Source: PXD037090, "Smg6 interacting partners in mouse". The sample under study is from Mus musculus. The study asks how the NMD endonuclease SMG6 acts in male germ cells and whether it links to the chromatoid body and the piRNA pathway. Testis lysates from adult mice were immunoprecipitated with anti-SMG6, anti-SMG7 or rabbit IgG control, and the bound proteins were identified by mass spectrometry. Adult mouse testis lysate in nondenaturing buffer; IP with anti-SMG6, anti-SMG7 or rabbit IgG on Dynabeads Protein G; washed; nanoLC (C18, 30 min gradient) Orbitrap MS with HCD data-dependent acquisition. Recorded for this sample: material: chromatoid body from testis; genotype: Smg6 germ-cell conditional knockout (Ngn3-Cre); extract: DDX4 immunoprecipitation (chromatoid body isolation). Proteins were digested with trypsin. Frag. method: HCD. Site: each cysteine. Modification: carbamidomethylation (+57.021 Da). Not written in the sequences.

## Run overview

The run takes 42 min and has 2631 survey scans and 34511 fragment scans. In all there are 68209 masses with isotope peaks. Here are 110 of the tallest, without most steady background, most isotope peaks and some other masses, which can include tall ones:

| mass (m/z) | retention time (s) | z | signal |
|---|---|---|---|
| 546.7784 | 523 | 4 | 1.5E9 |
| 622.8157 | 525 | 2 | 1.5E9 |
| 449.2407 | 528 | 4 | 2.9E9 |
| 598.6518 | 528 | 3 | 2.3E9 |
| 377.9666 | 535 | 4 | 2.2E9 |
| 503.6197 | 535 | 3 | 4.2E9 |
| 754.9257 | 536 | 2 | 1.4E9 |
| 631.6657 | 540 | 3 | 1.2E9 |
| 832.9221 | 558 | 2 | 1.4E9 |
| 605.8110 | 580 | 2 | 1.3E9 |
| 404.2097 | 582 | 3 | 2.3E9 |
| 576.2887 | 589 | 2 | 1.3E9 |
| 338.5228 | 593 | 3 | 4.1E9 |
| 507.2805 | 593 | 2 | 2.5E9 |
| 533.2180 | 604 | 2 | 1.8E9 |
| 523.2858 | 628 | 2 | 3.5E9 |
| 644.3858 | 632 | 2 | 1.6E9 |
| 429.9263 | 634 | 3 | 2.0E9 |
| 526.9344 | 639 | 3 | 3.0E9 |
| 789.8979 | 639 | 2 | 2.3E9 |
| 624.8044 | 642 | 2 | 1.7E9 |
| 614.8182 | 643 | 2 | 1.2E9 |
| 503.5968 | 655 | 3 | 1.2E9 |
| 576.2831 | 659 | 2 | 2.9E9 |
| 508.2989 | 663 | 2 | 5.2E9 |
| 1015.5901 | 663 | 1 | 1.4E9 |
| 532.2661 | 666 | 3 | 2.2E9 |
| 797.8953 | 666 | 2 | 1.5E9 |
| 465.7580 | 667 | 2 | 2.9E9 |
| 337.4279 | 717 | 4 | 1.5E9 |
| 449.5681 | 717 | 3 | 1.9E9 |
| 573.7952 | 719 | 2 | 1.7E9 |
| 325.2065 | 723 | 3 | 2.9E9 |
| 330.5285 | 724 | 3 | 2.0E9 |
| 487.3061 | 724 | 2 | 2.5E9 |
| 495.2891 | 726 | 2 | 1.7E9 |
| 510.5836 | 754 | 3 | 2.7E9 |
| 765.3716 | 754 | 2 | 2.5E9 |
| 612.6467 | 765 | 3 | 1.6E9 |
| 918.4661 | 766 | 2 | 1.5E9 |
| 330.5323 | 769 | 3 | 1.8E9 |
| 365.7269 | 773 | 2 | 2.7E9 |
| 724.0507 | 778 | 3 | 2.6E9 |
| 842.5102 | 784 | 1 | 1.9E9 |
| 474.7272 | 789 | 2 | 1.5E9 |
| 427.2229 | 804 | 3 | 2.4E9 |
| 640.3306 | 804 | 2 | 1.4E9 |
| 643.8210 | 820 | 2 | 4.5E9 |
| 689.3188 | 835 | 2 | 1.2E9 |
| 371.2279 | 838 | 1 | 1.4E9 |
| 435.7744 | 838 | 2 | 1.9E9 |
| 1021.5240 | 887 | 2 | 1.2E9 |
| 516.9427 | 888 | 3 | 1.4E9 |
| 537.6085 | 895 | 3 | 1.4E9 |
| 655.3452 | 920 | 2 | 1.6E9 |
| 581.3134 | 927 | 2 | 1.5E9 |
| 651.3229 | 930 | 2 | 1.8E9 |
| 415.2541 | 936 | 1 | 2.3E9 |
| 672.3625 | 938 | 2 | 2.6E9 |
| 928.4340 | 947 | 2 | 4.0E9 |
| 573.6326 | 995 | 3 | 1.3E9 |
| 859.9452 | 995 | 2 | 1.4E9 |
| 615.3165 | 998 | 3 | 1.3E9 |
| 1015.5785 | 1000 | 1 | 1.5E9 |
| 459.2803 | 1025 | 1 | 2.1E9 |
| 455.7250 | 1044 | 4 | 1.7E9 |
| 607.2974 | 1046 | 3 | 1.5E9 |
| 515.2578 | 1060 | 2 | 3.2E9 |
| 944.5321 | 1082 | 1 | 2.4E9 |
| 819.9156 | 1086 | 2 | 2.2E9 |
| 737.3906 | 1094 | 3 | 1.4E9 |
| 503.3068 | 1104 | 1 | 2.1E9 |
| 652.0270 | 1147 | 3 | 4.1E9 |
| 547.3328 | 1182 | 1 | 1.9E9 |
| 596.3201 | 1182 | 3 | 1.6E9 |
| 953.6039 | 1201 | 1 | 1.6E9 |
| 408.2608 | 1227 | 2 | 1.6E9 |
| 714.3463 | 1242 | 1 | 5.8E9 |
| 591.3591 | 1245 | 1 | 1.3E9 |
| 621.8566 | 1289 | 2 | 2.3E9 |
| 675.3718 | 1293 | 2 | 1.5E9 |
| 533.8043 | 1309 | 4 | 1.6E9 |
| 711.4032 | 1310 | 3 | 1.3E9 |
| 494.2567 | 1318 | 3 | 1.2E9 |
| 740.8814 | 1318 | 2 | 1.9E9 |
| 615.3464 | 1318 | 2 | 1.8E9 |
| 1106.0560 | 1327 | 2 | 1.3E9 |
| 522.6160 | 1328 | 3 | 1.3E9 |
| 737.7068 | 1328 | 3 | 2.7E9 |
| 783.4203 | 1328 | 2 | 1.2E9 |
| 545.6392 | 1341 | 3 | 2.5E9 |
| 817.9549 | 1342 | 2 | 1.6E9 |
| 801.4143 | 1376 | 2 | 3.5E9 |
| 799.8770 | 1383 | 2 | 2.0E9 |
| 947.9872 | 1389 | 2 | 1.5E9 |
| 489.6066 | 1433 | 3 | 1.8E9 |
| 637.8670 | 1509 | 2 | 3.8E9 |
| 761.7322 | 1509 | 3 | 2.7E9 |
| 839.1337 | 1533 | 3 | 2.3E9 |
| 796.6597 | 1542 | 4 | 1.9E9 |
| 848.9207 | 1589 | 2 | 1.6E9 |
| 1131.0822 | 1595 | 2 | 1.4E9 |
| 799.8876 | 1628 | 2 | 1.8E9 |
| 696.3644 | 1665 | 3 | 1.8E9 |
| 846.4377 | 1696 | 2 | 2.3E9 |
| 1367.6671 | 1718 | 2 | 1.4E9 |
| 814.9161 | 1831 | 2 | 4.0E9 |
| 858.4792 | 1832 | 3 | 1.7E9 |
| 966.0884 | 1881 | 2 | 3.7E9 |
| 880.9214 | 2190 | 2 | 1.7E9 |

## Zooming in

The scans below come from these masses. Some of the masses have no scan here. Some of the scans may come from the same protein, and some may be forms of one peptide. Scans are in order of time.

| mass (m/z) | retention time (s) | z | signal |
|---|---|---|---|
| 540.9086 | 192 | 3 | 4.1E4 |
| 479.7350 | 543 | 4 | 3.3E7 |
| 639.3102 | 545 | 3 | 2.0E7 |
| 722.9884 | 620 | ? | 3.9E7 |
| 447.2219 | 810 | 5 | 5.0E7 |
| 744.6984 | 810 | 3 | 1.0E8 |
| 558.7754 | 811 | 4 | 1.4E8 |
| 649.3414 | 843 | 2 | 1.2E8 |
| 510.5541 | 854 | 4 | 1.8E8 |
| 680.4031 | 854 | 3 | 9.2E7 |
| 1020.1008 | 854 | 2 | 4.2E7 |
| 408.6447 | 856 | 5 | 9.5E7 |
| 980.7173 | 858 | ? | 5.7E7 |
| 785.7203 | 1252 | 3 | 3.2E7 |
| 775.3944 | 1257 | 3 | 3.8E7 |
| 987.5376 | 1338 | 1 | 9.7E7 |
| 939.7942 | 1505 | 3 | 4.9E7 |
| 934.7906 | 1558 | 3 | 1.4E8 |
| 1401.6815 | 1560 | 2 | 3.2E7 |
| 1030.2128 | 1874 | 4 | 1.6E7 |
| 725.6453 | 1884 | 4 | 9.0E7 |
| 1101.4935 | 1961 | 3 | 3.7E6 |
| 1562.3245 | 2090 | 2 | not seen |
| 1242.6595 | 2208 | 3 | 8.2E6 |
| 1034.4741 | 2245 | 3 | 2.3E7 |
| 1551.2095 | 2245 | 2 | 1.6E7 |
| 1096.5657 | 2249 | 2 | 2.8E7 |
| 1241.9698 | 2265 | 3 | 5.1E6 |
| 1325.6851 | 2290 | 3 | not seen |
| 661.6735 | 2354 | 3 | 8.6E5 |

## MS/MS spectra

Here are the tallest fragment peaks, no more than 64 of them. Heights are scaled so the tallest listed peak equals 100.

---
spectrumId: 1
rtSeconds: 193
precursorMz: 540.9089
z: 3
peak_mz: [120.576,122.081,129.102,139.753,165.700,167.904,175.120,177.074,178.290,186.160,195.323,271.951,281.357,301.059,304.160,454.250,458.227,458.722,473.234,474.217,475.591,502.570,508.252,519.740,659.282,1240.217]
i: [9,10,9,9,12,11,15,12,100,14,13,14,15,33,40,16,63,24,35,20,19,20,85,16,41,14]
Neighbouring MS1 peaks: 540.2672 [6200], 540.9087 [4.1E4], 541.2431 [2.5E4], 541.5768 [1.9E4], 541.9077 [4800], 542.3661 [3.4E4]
Fragment assignments: no assignments
Ranking: not identified

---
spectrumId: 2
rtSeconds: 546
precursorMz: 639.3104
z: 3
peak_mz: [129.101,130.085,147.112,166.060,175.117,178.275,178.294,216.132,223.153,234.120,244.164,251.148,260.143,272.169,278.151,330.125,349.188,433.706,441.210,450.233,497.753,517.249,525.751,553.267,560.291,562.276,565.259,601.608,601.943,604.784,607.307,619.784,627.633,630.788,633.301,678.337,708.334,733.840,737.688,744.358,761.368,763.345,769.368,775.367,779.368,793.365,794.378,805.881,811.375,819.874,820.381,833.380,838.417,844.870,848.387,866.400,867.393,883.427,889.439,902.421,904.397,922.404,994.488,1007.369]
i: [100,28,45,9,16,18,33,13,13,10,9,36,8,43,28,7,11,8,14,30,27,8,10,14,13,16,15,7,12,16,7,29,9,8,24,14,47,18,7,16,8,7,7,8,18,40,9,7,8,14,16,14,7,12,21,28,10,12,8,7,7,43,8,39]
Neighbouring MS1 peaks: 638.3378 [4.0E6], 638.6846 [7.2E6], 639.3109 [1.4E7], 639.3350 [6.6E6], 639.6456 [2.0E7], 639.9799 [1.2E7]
Fragment assignments: 129.101: y1-H2O, 708.334: b6, 147.112: y1, 922.404: y8, 793.365: y7, 251.148: b2, 450.233: y4, 619.784: b11++, 866.400: b8, 130.085: y1-NH3, 278.151: y2, 497.753: b9++, 633.301: p-H2O+++, 848.387: b8-H2O, 779.368: b7, 733.840: b13++, 820.381: b15++ isotope, 604.784: y11++, 562.276: b10++, 565.259: y5, 833.380: y15++, 819.874: b15++, 553.267: b10-H2O++, 678.337: y6, 216.132: int. SK, 223.153: a2, 601.943: y16+++ isotope, 349.188: y3, 525.751: y9++, 433.706: b8++, 761.368: b7-H2O, 517.249: y9-NH3++, 811.375: b15-NH3++, 994.488: b9, 775.367: y7-H2O, 601.608: y16+++, 904.397: y8-H2O
Ranking:
  LHERGDASKEDIDTAMK, high

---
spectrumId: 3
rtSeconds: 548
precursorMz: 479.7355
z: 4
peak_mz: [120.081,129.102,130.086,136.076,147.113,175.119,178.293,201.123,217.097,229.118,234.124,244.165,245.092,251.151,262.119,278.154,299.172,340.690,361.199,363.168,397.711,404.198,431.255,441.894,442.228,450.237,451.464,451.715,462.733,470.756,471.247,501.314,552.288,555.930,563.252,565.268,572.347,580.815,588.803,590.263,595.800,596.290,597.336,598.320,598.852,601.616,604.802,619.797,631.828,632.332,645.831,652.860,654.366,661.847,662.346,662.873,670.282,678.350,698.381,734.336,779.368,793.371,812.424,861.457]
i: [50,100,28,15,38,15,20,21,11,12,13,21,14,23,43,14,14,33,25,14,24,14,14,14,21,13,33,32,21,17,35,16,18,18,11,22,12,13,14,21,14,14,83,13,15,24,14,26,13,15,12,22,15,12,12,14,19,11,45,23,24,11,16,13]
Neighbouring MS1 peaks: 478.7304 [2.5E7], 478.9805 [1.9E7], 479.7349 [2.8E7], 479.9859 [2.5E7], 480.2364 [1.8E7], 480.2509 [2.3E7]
The same neutral mass as scan 2, in a different charge state and at about the same time. Shared peaks include scan 2's b11++, y1, y2, y4, y5, y6, y7 and y16+++.
Fragment assignments: 129.102: y1-H2O, 147.113: y1, 451.464: y16++++, 451.715: y16++++ isotope, 130.086: y1-NH3, 619.797: b11++, 601.616: y16+++, 251.151: b2, 565.268: y5, 555.930: y15+++, 596.290: y11-NH3++, 604.802: y11++, 278.154: y2, 450.237: y4, 793.371: y7, 678.350: y6
Ranking:
  LHERGDASKEDIDTAMK, high

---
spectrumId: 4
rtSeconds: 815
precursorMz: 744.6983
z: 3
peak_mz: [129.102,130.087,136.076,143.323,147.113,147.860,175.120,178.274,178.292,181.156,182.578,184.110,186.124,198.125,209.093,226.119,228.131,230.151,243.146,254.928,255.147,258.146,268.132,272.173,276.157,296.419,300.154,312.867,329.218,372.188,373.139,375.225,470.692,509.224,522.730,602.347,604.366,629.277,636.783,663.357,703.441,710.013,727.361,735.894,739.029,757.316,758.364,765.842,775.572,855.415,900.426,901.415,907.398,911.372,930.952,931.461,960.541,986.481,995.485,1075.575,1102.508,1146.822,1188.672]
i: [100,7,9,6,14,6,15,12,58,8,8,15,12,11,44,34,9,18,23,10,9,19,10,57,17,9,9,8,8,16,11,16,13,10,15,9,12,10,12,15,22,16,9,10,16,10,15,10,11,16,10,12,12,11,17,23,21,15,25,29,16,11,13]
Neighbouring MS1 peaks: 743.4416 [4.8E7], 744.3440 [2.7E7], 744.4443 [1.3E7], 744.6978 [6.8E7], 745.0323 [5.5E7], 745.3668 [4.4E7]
Fragment assignments: 129.102: y1-H2O, 226.119: b2-NH3, 1075.575: y10, 995.485: y17++, 931.461: y16++ isotope, 243.146: b2, 703.441: y6, 960.541: y9, 258.146: y2-H2O, 930.952: y16++, 276.157: y2, 372.188: b3, 739.029: p-NH3+++, 375.225: y3, 663.357: y12++, 986.481: y17-H2O++, 522.730: b8++, 147.113: y1, 636.783: b10++, 604.366: y5, 373.139: int. EDQ, 136.076: Y immonium, 300.154: int. LDA, 329.218: int. VTK, 130.087: y1-NH3
Ranking:
  NKEDQYEHLDAADVTKVEK, high

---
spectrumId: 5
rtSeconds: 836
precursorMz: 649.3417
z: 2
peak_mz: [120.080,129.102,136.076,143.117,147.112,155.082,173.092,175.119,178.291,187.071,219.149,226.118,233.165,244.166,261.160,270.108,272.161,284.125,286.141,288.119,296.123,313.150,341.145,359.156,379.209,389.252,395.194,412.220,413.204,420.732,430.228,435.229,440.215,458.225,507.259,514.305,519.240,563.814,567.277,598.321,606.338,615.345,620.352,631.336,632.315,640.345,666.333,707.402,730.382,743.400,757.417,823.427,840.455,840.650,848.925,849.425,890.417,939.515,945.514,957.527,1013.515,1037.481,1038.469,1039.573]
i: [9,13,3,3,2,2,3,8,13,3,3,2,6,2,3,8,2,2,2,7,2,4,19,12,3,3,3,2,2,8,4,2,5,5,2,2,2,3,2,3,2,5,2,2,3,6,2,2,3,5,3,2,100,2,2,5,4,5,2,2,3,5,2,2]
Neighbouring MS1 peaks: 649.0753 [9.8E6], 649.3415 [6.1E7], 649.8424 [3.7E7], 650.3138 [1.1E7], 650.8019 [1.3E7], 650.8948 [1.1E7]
Fragment assignments: 840.455: y8, 341.145: b4-H2O, 359.156: b4, 270.108: b3-H2O, 420.732: y8++, 175.119: y1, 288.119: b3, 458.225: b5, 615.345: y5, 440.215: b5-H2O, 743.400: y7, 430.228: a5, 598.321: y5-NH3, 187.071: b2, 173.092: int. TA, 389.252: y3, 226.118: int. PGA, 823.427: y8-NH3, 272.161: int. TAV, 412.220: y8-NH3++, 155.082: int. PG
Ranking:
  GETAVPGAPETLR, high

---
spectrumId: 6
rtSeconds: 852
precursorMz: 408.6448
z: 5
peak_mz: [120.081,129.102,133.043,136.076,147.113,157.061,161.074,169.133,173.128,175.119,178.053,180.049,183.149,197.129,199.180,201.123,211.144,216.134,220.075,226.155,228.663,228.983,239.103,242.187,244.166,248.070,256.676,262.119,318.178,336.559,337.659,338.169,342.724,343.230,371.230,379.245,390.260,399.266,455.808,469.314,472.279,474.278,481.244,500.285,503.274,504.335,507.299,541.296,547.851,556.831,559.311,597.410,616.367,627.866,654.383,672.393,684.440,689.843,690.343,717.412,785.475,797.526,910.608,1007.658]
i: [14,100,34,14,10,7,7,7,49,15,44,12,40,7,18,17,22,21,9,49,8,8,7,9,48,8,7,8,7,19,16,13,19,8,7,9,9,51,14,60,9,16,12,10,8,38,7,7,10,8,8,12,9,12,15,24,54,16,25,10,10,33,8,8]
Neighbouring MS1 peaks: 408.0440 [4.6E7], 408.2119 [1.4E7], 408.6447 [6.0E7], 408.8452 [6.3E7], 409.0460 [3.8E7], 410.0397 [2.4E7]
Fragment assignments: 129.102: y1-H2O, 469.314: y4, 684.440: y6, 399.266: y7++, 226.155: y2-H2O, 244.166: y2, 504.335: y9++, 133.043: C(cam) immonium, 797.526: y7, 672.393: b6, 342.724: y6++, 336.559: y9+++, 654.383: b6-H2O, 455.808: y8++, 627.866: y11++, 597.410: y5, 785.475: b7, 547.851: y10++, 147.113: y1, 242.187: b2, 472.279: int. KELT, 390.260: y7-H2O++, 343.230: a3, 1007.658: y9, 910.608: y8, 371.230: b3
Ranking:
  IKELTSICSPIISKPKPK, high

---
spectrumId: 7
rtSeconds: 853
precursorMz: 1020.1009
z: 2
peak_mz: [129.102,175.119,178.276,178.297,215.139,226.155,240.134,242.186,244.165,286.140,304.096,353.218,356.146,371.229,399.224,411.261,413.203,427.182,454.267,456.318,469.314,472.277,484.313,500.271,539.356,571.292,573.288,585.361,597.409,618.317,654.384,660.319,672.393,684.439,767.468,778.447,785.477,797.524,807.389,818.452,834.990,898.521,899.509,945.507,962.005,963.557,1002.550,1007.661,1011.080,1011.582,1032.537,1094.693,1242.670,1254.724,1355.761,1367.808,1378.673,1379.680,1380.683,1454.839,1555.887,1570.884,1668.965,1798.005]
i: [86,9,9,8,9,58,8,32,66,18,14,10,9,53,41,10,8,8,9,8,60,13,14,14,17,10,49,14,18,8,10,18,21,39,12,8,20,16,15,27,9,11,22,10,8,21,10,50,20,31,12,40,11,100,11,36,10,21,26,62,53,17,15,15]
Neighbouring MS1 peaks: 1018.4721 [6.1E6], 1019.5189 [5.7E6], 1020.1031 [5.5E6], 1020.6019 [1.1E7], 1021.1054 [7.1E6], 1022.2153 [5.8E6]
Same neutral mass as scan 6, at another charge and at about the same time. Shared peaks include that scan's b6, b7, y2, y4, y5, y6, y7 and y9.
Fragment assignments: 1254.724: y11, 129.102: y1-H2O, 244.165: y2, 1454.839: y13, 469.314: y4, 226.155: y2-H2O, 371.229: b3, 1555.887: y14, 1007.661: y9, 1094.693: y10, 684.439: y6, 1367.808: y12, 242.186: b2, 1011.582: p-NH3++, 899.509: y16++, 672.393: b6, 963.557: y17++, 785.477: b7, 597.409: y5, 539.356: int. PIISK, 1570.884: b14, 797.524: y7, 1668.965: y15, 1798.005: y16, 585.361: b5, 484.313: b4, 472.277: int. KELT, 767.468: b7-H2O, 1032.537: b9, 1355.761: b12, 898.521: b16++, 1242.670: b11, 353.218: b3-H2O, 945.507: b8, 654.384: b6-H2O, 411.261: int. SPII, 834.990: y15++, 215.139: int. LT, 778.447: y14++, 456.318: a4
Ranking:
  IKELTSICSPIISKPKPK, high

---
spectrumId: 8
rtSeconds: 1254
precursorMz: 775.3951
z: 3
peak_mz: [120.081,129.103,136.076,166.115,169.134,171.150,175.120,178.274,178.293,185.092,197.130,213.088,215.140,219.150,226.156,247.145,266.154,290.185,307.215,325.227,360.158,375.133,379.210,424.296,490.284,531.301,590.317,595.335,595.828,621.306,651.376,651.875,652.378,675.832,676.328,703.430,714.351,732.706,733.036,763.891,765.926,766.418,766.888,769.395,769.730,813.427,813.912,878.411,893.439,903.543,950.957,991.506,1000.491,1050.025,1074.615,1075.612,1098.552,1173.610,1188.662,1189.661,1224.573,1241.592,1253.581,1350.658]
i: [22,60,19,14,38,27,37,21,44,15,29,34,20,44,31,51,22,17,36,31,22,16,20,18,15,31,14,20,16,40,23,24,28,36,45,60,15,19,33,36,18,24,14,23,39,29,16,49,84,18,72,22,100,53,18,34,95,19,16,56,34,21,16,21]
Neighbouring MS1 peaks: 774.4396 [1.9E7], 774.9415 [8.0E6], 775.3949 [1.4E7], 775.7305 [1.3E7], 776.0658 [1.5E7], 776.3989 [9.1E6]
Fragment assignments: 1000.491: y17++, 1098.552: y19++, 893.439: y15++, 950.957: y16++, 1050.025: y18++, 621.306: y10++, 769.730: p-NH3+++, 169.134: int. PV-CO, 175.120: y1, 763.891: y13++, 307.215: b3-H2O, 1224.573: y10-NH3, 733.036: y19+++ isotope, 325.227: b3, 531.301: y4, 226.156: b2, 197.130: int. PV, 813.427: y14++, 769.395: p-H2O+++, 266.154: y4++, 120.081: F immonium, 1241.592: y10, 732.706: y19+++, 136.076: Y immonium, 424.296: b4, 185.092: int. PS, 714.351: y12++, 166.115: y2++
Ranking:
  KPVVDCVVSVPSFYTDAERR, high
Further peaks fit a co-eluting peptide: VFLNGNSLPVKGFR/2 at m/z 774.44, with 247.145: b2, 379.210: y3, 703.430: y6, 903.543: y8, 1074.615: y10, 1188.662: y11

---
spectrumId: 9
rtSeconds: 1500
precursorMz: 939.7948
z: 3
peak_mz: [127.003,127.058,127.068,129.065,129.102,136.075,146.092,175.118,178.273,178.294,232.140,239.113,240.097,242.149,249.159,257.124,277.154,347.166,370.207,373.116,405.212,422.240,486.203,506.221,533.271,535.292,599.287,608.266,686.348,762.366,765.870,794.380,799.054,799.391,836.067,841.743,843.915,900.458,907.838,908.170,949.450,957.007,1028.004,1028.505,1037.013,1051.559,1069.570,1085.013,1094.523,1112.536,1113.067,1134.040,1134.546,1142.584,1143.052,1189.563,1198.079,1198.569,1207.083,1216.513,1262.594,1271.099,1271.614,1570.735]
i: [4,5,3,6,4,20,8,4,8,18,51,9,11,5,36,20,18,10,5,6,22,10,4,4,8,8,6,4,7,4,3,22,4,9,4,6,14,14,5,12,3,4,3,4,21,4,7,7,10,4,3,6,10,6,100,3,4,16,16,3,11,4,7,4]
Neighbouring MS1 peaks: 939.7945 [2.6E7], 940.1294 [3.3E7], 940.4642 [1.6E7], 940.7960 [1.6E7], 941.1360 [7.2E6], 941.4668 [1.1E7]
Fragment assignments: 1143.052: y20++, 232.140: y2, 249.159: a2, 405.212: b3, 794.380: y14++, 1037.013: y18++, 257.124: int. QQ, 136.075: Y immonium, 277.154: b2, 1207.083: y21++, 1198.569: y21-NH3++, 843.915: y15++, 900.458: y16++, 1262.594: y22-NH3++, 347.166: y3, 1134.546: y20-NH3++, 1094.523: y19++, 533.271: b4, 535.292: y9++, 686.348: y6, 1069.570: y9, 373.116: int. PDC, 1134.040: y20-H2O++, 599.287: int. PDCLL, 370.207: int. LQQ, 242.149: int. LQ, 1028.505: y18-NH3++, 486.203: int. PDCL, 1198.079: y21-H2O++, 1570.735: y14-NH3, 1271.099: y22++, 957.007: y17++, 1051.559: y9-H2O, 175.118: y1, 1028.004: y18-H2O++, 765.870: y13++
Ranking:
  YLQQPDCLLVGTNMDNRLPLEN[Deamidated]GR, high

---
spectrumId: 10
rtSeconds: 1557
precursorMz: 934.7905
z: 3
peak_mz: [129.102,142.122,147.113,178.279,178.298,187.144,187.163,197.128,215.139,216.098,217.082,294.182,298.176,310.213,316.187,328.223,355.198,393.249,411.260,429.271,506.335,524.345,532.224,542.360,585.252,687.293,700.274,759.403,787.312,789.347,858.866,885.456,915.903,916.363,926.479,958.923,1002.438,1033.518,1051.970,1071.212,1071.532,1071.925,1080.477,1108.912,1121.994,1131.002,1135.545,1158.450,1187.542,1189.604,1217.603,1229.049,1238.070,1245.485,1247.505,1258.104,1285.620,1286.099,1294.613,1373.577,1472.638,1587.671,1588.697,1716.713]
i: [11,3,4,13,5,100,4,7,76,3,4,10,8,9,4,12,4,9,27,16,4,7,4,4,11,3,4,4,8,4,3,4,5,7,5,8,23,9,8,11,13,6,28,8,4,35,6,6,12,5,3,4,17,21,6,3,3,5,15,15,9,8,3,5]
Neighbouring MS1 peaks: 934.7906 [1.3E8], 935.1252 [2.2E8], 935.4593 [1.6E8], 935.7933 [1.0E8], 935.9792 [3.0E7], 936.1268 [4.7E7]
Fragment assignments: 187.144: a2, 215.139: b2, 1131.002: y20++, 1080.477: y19++, 411.260: b4-H2O, 1002.438: y17++, 1245.485: y10, 1238.070: y22++, 429.271: b4, 1294.613: y23++, 1373.577: y11, 1187.542: y21++, 328.223: b3, 129.102: y1-H2O, 585.252: y4, 294.182: y2, 310.213: b3-H2O, 1472.638: y12, 298.176: int. TLT-H2O, 787.312: y6, 1051.970: y18++, 958.923: y16++, 1587.671: y13, 916.363: y7, 197.128: b2-H2O, 524.345: b5-H2O, 1158.450: y9, 1286.099: y23-NH3++, 1716.713: y14, 217.082: int. ES, 700.274: y5, 1121.994: y20-H2O++, 1229.049: y22-H2O++, 147.113: y1, 542.360: b5, 316.187: int. TLT, 858.866: y14++, 1285.620: y23-H2O++, 687.293: y11++
Ranking:
  TILTLTGVSSLEDVKSNQESDCMFK, high

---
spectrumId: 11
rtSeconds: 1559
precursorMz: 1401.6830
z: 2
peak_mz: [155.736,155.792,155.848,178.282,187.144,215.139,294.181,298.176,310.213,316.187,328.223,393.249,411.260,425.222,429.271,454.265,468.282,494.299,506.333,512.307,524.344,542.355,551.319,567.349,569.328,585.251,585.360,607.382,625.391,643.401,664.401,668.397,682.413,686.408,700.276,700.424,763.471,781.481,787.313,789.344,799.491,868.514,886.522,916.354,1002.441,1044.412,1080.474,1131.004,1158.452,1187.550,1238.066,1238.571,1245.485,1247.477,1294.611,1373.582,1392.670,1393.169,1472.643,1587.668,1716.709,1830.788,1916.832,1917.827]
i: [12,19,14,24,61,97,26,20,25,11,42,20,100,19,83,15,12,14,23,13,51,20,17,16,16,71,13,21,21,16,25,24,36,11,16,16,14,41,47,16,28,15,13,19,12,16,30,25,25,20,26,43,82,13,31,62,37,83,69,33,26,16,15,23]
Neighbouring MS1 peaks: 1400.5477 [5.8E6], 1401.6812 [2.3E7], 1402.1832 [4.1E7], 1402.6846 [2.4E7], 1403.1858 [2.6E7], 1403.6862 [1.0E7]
The same neutral mass as scan 10, at another charge and at about the same time. Shared peaks include that scan's y13, y14, y17++, y19++, y20++, y21++, y22++ and y23++.
Fragment assignments: 411.260: b4-H2O, 215.139: b2, 1393.169: p-NH3++, 429.271: b4, 1245.485: y10, 585.251: y4, 1472.643: y12, 1373.582: y11, 187.144: a2, 524.344: b5-H2O, 787.313: y6, 1238.571: y22++ isotope, 328.223: b3, 781.481: b8-H2O, 1392.670: p-H2O++, 682.413: b7-H2O, 1587.668: y13, 1294.611: y23++, 1080.474: y19++, 799.491: b8, 1238.066: y22++, 1716.709: y14, 294.181: y2, 1158.452: y9, 1131.004: y20++, 310.213: b3-H2O, 1917.827: y16 isotope, 625.391: b6-H2O, 298.176: int. TLT-H2O, 542.355: b5, 1187.550: y21++, 916.354: y7, 425.222: y3, 643.401: b6, 700.276: y5, 1044.412: y8, 700.424: b7, 1916.832: y16, 868.514: b9-H2O, 886.522: b9, 1002.441: y17++, 316.187: int. TLT
Ranking:
  TILTLTGVSSLEDVKSNQESDCMFK, high

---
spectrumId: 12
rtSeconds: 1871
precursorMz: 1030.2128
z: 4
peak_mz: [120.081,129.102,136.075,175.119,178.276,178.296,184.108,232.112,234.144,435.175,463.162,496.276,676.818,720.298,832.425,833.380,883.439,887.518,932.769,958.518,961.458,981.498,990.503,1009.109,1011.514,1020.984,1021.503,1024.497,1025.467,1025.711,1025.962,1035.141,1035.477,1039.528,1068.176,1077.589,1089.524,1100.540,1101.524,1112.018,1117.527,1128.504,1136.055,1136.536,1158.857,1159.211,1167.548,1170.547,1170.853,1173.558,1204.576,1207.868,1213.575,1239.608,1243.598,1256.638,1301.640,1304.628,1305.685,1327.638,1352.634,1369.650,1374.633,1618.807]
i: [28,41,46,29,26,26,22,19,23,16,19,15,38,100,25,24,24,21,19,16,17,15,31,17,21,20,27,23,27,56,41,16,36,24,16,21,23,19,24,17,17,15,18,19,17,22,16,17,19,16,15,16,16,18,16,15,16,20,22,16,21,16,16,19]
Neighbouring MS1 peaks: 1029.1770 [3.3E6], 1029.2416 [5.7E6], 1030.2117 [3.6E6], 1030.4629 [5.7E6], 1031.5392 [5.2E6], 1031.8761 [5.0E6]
Fragment assignments: 720.298: y6, 1025.711: p-NH3++++, 136.075: Y immonium, 1025.962: p-NH3++++ isotope, 129.102: y1-H2O, 676.818: y11++, 1035.477: y26+++ isotope, 120.081: F immonium, 1025.467: p-H2O++++, 833.380: y7, 234.144: y2, 1352.634: y11, 463.162: b4-NH3, 232.112: y4++, 1170.547: y29+++, 961.458: y8, 1112.018: y19++, 1068.176: y27+++, 1035.141: y26+++
Ranking:
  QMGYQCFVSFFDLRDPSQIDSNEPYMKIPCNDSK as its M+1 isotope, fairly high

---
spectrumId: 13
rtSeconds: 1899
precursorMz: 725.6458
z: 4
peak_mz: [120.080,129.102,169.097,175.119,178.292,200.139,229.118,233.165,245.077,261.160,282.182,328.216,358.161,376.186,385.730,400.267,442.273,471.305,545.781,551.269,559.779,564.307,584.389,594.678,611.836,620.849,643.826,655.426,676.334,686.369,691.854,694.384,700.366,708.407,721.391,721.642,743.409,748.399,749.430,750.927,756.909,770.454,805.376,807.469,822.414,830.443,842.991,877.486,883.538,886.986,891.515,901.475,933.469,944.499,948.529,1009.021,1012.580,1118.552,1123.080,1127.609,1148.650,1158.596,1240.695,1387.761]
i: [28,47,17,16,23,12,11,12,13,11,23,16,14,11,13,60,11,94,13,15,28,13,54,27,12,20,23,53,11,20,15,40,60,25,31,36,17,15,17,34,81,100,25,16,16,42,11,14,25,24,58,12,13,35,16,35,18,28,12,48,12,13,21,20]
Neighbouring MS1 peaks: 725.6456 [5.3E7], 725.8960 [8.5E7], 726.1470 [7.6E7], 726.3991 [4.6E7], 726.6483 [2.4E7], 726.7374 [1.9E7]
Fragment assignments: no assignments
Ranking: unknown

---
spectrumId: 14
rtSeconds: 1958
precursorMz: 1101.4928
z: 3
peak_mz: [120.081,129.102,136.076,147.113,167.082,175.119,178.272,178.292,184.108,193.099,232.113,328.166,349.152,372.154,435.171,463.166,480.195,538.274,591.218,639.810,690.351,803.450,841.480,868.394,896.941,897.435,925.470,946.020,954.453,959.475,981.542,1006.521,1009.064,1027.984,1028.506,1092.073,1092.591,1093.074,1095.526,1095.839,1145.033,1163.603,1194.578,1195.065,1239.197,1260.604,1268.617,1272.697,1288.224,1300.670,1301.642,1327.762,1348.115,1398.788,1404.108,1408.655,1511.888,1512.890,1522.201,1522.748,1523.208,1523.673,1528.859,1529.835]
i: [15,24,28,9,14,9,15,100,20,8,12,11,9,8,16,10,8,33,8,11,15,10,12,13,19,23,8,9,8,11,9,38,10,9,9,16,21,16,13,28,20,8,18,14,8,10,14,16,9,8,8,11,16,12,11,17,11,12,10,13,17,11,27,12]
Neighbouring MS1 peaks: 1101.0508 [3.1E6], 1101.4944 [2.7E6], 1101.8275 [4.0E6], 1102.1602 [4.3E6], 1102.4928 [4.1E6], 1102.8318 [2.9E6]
Fragment assignments: 538.274: y4, 1095.839: p-NH3+++, 136.076: Y immonium, 129.102: y1-H2O, 897.435: y15++ isotope, 1145.033: y19++, 896.941: y15++, 1194.578: y20++, 1408.655: y12, 1348.115: y22++, 120.081: F immonium, 868.394: y7, 232.113: a2, 1523.673: y13, 463.166: b4-NH3, 1522.201: y25++, 147.113: y1, 1027.984: y17++, 349.152: int. GYQ, 480.195: b4, 591.218: b5-NH3, 954.453: y16++
Ranking:
  QMGYQCFVSFFDLRDPSQIDSNEPYMK, high

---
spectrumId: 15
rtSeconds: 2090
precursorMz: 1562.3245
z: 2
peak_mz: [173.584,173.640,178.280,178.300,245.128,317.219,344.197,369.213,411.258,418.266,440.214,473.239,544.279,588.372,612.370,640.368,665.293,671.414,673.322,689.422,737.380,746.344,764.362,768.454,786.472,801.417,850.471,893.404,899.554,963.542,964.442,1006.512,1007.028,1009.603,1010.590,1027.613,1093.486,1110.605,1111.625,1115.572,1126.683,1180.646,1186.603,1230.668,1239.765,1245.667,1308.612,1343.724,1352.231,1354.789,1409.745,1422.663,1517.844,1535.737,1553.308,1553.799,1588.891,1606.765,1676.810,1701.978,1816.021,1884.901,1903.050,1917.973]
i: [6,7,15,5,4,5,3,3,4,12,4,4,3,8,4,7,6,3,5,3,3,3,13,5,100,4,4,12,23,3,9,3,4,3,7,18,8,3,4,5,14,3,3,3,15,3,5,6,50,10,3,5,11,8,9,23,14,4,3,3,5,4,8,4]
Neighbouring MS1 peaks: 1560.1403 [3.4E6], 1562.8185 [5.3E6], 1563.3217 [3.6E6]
Fragment assignments: 786.472: y8, 1352.231: y25++, 899.554: y9, 1553.799: p-NH3++, 1027.613: y10, 1239.765: y12, 1126.683: y11, 1588.891: y15, 764.362: b7, 893.404: b8, 418.266: y4, 1517.844: y14, 1354.789: y13, 1553.308: p-H2O++, 964.442: b9, 588.372: y6, 1093.486: b10, 1903.050: y18, 1535.737: b14, 1010.590: y10-NH3, 1343.724: y25-NH3++, 665.293: b6, 317.219: y3, 1308.612: b12, 673.322: int. PFVEAE, 768.454: y8-H2O, 1422.663: b13, 1816.021: y17, 473.239: int. PFVE, 245.128: int. PF, 1606.765: b15, 344.197: int. PFV, 1409.745: y26++, 671.414: y7-H2O, 1701.978: y16, 689.422: y7, 1180.646: y22++, 544.279: int. PFVEA, 1009.603: y10-H2O, 369.213: int. LPTG, 746.344: b7-H2O
Ranking:
  AFSDPFVEAEKSNLAYDIVQLPTGLTGIK, high

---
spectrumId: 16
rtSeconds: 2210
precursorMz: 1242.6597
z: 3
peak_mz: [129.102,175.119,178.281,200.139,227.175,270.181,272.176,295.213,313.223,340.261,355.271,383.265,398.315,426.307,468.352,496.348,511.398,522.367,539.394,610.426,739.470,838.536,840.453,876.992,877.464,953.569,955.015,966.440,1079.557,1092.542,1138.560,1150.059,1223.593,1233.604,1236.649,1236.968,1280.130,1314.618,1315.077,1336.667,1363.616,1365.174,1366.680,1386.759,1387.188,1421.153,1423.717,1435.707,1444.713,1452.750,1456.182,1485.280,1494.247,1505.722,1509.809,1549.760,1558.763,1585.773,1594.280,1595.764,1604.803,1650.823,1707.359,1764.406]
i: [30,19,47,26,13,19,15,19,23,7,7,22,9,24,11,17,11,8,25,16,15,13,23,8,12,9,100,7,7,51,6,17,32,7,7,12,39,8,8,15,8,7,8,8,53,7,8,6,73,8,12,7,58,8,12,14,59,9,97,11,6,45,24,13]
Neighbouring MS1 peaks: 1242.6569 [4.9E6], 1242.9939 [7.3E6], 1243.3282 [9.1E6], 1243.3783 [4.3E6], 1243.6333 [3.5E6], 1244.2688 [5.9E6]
Fragment assignments: 955.015: y18++, 1594.280: y29++, 1444.713: y26++, 1558.763: y28++, 1494.247: y27++, 1387.188: y25++, 1092.542: y20++, 1650.823: y30++, 1280.130: y23++, 1223.593: y22++, 200.139: b2, 539.394: b5, 426.307: b4, 1707.359: y31++, 840.453: y8, 313.223: b3, 175.119: y1, 270.181: int. GVL, 295.213: b3-H2O, 1150.059: y21++, 610.426: b6, 1336.667: y24++, 739.470: b7, 1549.760: y28-H2O++, 227.175: int. LL, 838.536: b8, 1236.968: p-NH3+++, 511.398: a5, 468.352: int. KLLL, 953.569: b9, 1585.773: y29-NH3++, 522.367: b5-NH3, 355.271: int. KLL, 340.261: int. LLL, 1236.649: p-H2O+++, 1435.707: y26-H2O++
Ranking:
  AKLLLAEVDTLLFDCDGVLWRGETAVPGAPETLR, fairly high

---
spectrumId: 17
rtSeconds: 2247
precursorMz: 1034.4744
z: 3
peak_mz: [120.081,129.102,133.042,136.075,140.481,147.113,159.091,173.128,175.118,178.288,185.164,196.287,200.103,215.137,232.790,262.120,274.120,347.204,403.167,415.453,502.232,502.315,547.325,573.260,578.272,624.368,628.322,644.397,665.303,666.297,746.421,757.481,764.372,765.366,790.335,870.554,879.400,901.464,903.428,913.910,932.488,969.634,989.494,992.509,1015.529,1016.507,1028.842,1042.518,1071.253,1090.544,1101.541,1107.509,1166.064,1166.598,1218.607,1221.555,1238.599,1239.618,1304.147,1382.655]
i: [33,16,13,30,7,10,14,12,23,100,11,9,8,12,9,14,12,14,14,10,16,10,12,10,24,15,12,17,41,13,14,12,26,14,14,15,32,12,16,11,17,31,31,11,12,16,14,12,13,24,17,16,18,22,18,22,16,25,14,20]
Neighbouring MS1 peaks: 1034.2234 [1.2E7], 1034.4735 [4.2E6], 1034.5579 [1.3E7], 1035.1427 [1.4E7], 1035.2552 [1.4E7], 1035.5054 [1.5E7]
Fragment assignments: 665.303: y6, 120.081: F immonium, 879.400: y8, 764.372: y7, 578.272: y5, 175.118: y1, 1221.555: y11, 1107.509: y10, 903.428: b9, 790.335: b8, 403.167: int. IEC, 133.042: C(cam) immonium
Ranking:
  LMSANASDLPLSIECFMNDIDVSGTMNR, fairly high
Further peaks fit a co-eluting peptide: VLCELADLQDKEVGDGTTSVVIIAAELLK/3 at m/z 1033.89, with 147.113: y1, 502.232: b4, 644.397: y6, 757.481: y7, 969.634: y9, 1042.518: b9

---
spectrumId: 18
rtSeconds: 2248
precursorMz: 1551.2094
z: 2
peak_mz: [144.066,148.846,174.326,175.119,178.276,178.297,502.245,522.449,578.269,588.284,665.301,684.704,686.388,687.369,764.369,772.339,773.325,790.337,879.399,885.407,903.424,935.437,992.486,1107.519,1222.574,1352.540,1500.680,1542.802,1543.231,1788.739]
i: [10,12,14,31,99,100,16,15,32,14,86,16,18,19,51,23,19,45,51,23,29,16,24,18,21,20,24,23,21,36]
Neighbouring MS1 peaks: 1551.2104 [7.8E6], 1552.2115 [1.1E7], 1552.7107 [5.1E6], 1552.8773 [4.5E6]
Same neutral mass as scan 17, in a different charge state and at about the same time. Recurring here: that scan's b8, b9, y1, y5, y6, y7, y8 and y10.
Fragment assignments: 665.301: y6, 879.399: y8, 764.369: y7, 790.337: b8, 1788.739: y15, 578.269: y5, 175.119: y1, 903.424: b9, 992.486: y9, 772.339: b8-H2O, 885.407: b9-H2O, 773.325: b8-NH3, 1107.519: y10, 588.284: b6
Ranking:
  LMSANASDLPLSIECFMNDIDVSGTMNR, fairly high

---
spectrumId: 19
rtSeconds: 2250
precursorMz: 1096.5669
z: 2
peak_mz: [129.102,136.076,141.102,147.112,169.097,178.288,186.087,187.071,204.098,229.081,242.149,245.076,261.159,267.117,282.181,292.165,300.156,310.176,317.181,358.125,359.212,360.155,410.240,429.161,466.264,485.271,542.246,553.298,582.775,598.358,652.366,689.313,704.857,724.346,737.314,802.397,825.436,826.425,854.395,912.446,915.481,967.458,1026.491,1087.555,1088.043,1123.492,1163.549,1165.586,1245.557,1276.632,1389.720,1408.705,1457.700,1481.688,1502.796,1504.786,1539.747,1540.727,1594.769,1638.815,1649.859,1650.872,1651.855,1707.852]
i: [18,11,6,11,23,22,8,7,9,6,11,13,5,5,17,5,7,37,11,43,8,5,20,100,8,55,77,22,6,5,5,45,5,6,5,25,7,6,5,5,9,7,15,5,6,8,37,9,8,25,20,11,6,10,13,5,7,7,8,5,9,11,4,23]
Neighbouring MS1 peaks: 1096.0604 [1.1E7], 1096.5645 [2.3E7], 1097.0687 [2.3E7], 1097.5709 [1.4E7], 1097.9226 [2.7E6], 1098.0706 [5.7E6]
Fragment assignments: 485.271: y5, 1707.852: b15, 136.076: Y immonium, 317.181: y3, 1481.688: b13, 204.098: y2, 359.212: b3, 186.087: y2-H2O, 1594.769: b14, 300.156: y3-NH3, 187.071: y2-NH3, 582.775: b10-H2O++, 1088.043: p-NH3++, 1087.555: p-H2O++, 598.358: y6
Ranking:
  KMVPDFYVDSIADLLPALQG, fairly high

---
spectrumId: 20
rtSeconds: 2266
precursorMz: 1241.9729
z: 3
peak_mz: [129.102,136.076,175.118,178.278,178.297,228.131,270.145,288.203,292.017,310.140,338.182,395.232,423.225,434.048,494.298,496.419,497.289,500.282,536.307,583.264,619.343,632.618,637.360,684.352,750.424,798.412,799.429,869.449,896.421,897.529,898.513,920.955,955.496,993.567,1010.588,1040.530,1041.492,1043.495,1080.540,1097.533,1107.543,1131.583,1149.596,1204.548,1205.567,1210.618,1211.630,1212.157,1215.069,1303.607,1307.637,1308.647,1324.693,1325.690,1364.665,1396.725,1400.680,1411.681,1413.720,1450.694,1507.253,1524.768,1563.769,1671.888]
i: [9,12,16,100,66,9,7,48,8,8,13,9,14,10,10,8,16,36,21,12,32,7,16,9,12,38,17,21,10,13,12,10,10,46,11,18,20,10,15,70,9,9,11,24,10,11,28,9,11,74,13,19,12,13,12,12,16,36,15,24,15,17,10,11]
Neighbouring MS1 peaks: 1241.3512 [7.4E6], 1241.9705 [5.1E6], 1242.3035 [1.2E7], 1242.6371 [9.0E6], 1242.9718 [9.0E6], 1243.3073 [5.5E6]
Fragment assignments: 1303.607: b11, 1097.533: y10, 798.412: y6, 1411.681: y13, 1204.548: b10, 869.449: y7, 536.307: int. PPDLI, 1041.492: b9, 1308.647: y12-NH3 isotope, 1040.530: y9, 1524.768: y14, 175.118: y1, 1400.680: b12, 423.225: int. PPDL, 338.182: y2, 1307.637: y12-NH3, 136.076: Y immonium, 583.264: b5, 1210.618: y11, 310.140: int. PPD
Ranking:
  VSVHCPVFDYVPPDLITLFISNIGGNAPSYIYR, fairly high

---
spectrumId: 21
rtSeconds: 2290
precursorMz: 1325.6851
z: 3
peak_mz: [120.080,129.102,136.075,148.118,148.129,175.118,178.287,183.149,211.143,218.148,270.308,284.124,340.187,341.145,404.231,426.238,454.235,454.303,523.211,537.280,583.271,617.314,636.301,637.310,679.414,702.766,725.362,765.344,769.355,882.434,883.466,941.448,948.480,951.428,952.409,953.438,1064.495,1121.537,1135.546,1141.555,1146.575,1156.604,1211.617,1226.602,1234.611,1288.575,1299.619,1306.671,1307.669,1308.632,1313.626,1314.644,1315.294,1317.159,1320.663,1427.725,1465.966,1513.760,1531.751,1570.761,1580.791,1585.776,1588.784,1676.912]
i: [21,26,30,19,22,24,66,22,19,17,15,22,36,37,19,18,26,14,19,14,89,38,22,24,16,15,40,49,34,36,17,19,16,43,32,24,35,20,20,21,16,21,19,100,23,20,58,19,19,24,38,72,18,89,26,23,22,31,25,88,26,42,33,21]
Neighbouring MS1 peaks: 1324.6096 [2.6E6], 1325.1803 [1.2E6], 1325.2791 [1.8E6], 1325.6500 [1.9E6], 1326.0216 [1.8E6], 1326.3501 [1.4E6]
Fragment assignments: no assignments
Ranking: unidentified

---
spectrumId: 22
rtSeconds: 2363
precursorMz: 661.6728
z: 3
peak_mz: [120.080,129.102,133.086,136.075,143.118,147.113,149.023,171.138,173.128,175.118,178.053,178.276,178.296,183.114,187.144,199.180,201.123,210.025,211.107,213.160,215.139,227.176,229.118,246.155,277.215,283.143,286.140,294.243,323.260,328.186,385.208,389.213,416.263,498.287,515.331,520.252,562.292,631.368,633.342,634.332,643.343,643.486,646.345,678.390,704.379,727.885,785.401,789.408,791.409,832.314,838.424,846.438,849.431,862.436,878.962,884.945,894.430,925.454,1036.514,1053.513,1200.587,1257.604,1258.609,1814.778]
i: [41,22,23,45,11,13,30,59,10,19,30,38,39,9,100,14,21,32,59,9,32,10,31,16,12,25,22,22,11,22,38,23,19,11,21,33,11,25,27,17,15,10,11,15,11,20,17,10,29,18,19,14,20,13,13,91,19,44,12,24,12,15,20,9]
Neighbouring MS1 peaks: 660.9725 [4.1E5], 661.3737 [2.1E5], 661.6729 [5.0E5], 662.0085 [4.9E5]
Fragment assignments: 211.107: b2-H2O, 136.075: Y immonium, 925.454: y8, 120.080: F immonium, 385.208: b4, 229.118: b2, 1053.513: y9, 286.140: int. GID, 328.186: b3, 201.123: a2, 515.331: y5, 1258.609: y11 isotope, 838.424: y7, 175.118: y1, 416.263: y4, 246.155: y2, 678.390: y6, 1257.604: y11, 1200.587: y10, 498.287: b5
Ranking:
  [Acetyl]-SVVGIDLGFQSCYVAVAR, high
Further peaks fit a co-eluting peptide: YFDSFGDLSSASAIMGNAK/3 at m/z 660.97, with 147.113: y1, 389.213: y4, 520.252: y5, 633.342: y6, 704.379: y7, 791.409: y8, 832.314: b7, 1036.514: y11

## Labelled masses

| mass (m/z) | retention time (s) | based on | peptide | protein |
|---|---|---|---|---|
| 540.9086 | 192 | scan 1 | unknown | - |
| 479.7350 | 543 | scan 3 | LHERGDASKEDIDTAMK | Hadh |
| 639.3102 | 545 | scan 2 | LHERGDASKEDIDTAMK | Hadh |
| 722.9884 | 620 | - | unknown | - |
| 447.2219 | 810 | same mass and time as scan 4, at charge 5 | NKEDQYEHLDAADVTKVEK | Hspa4 |
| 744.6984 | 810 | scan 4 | NKEDQYEHLDAADVTKVEK | Hspa4 |
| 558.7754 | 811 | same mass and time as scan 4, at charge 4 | NKEDQYEHLDAADVTKVEK | Hspa4 |
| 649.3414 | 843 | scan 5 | GETAVPGAPETLR | Pgp |
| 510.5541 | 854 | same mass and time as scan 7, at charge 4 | IKELTSICSPIISKPKPK | Hspa4 |
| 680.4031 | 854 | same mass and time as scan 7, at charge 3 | IKELTSICSPIISKPKPK | Hspa4 |
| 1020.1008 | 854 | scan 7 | IKELTSICSPIISKPKPK | Hspa4 |
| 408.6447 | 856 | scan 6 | IKELTSICSPIISKPKPK | Hspa4 |
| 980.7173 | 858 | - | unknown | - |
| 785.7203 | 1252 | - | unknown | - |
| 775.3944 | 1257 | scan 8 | KPVVDCVVSVPSFYTDAERR | Hspa4 |
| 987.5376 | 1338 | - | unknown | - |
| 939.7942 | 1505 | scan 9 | YLQQPDCLLVGTNMDNRLPLEN[Deamidated]GR | Pgp |
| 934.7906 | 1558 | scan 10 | TILTLTGVSSLEDVKSNQESDCMFK | Pgp |
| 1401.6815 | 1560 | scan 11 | TILTLTGVSSLEDVKSNQESDCMFK | Pgp |
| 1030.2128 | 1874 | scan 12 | QMGYQCFVSFFDLRDPSQIDSNEPYMKIPCNDSK as its M+1 isotope | Eif3i |
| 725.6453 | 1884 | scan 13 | unknown | - |
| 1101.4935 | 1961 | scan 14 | QMGYQCFVSFFDLRDPSQIDSNEPYMK | Eif3i |
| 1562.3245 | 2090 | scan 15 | AFSDPFVEAEKSNLAYDIVQLPTGLTGIK | Hspa4 |
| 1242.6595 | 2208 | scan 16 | AKLLLAEVDTLLFDCDGVLWRGETAVPGAPETLR | Pgp |
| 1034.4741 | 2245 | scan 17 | LMSANASDLPLSIECFMNDIDVSGTMNR | Hspa4 |
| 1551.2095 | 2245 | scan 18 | LMSANASDLPLSIECFMNDIDVSGTMNR | Hspa4 |
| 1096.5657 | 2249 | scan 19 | KMVPDFYVDSIADLLPALQG | Pgp |
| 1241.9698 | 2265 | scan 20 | VSVHCPVFDYVPPDLITLFISNIGGNAPSYIYR | Eif2b2 |
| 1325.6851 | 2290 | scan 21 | unknown | - |
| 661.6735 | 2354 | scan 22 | [Acetyl]-SVVGIDLGFQSCYVAVAR | Hspa4 |

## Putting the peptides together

- Scans 4, 6, 7, 8, 15, 17, 18 and 22: 6 peptides of Heat shock 70 kDa protein 4 (Hspa4, Q61316). These scans cover residues 2-19, 74-102, 135-154, 276-303, 719-737 and 773-790 of its 841 residues.
- Scans 5, 9, 10, 11, 16 and 19: 5 peptides of Glycerol-3-phosphate phosphatase (Pgp, Q8CHP8). These scans cover residues 21-54, 187-210, 276-300 and 302-321 of its 321 residues.
- Scans 12 and 14: 2 peptides of Eukaryotic translation initiation factor 3 subunit I (Eif3i, Q9QZD9). These scans cover residues 115-148 of its 325 residues.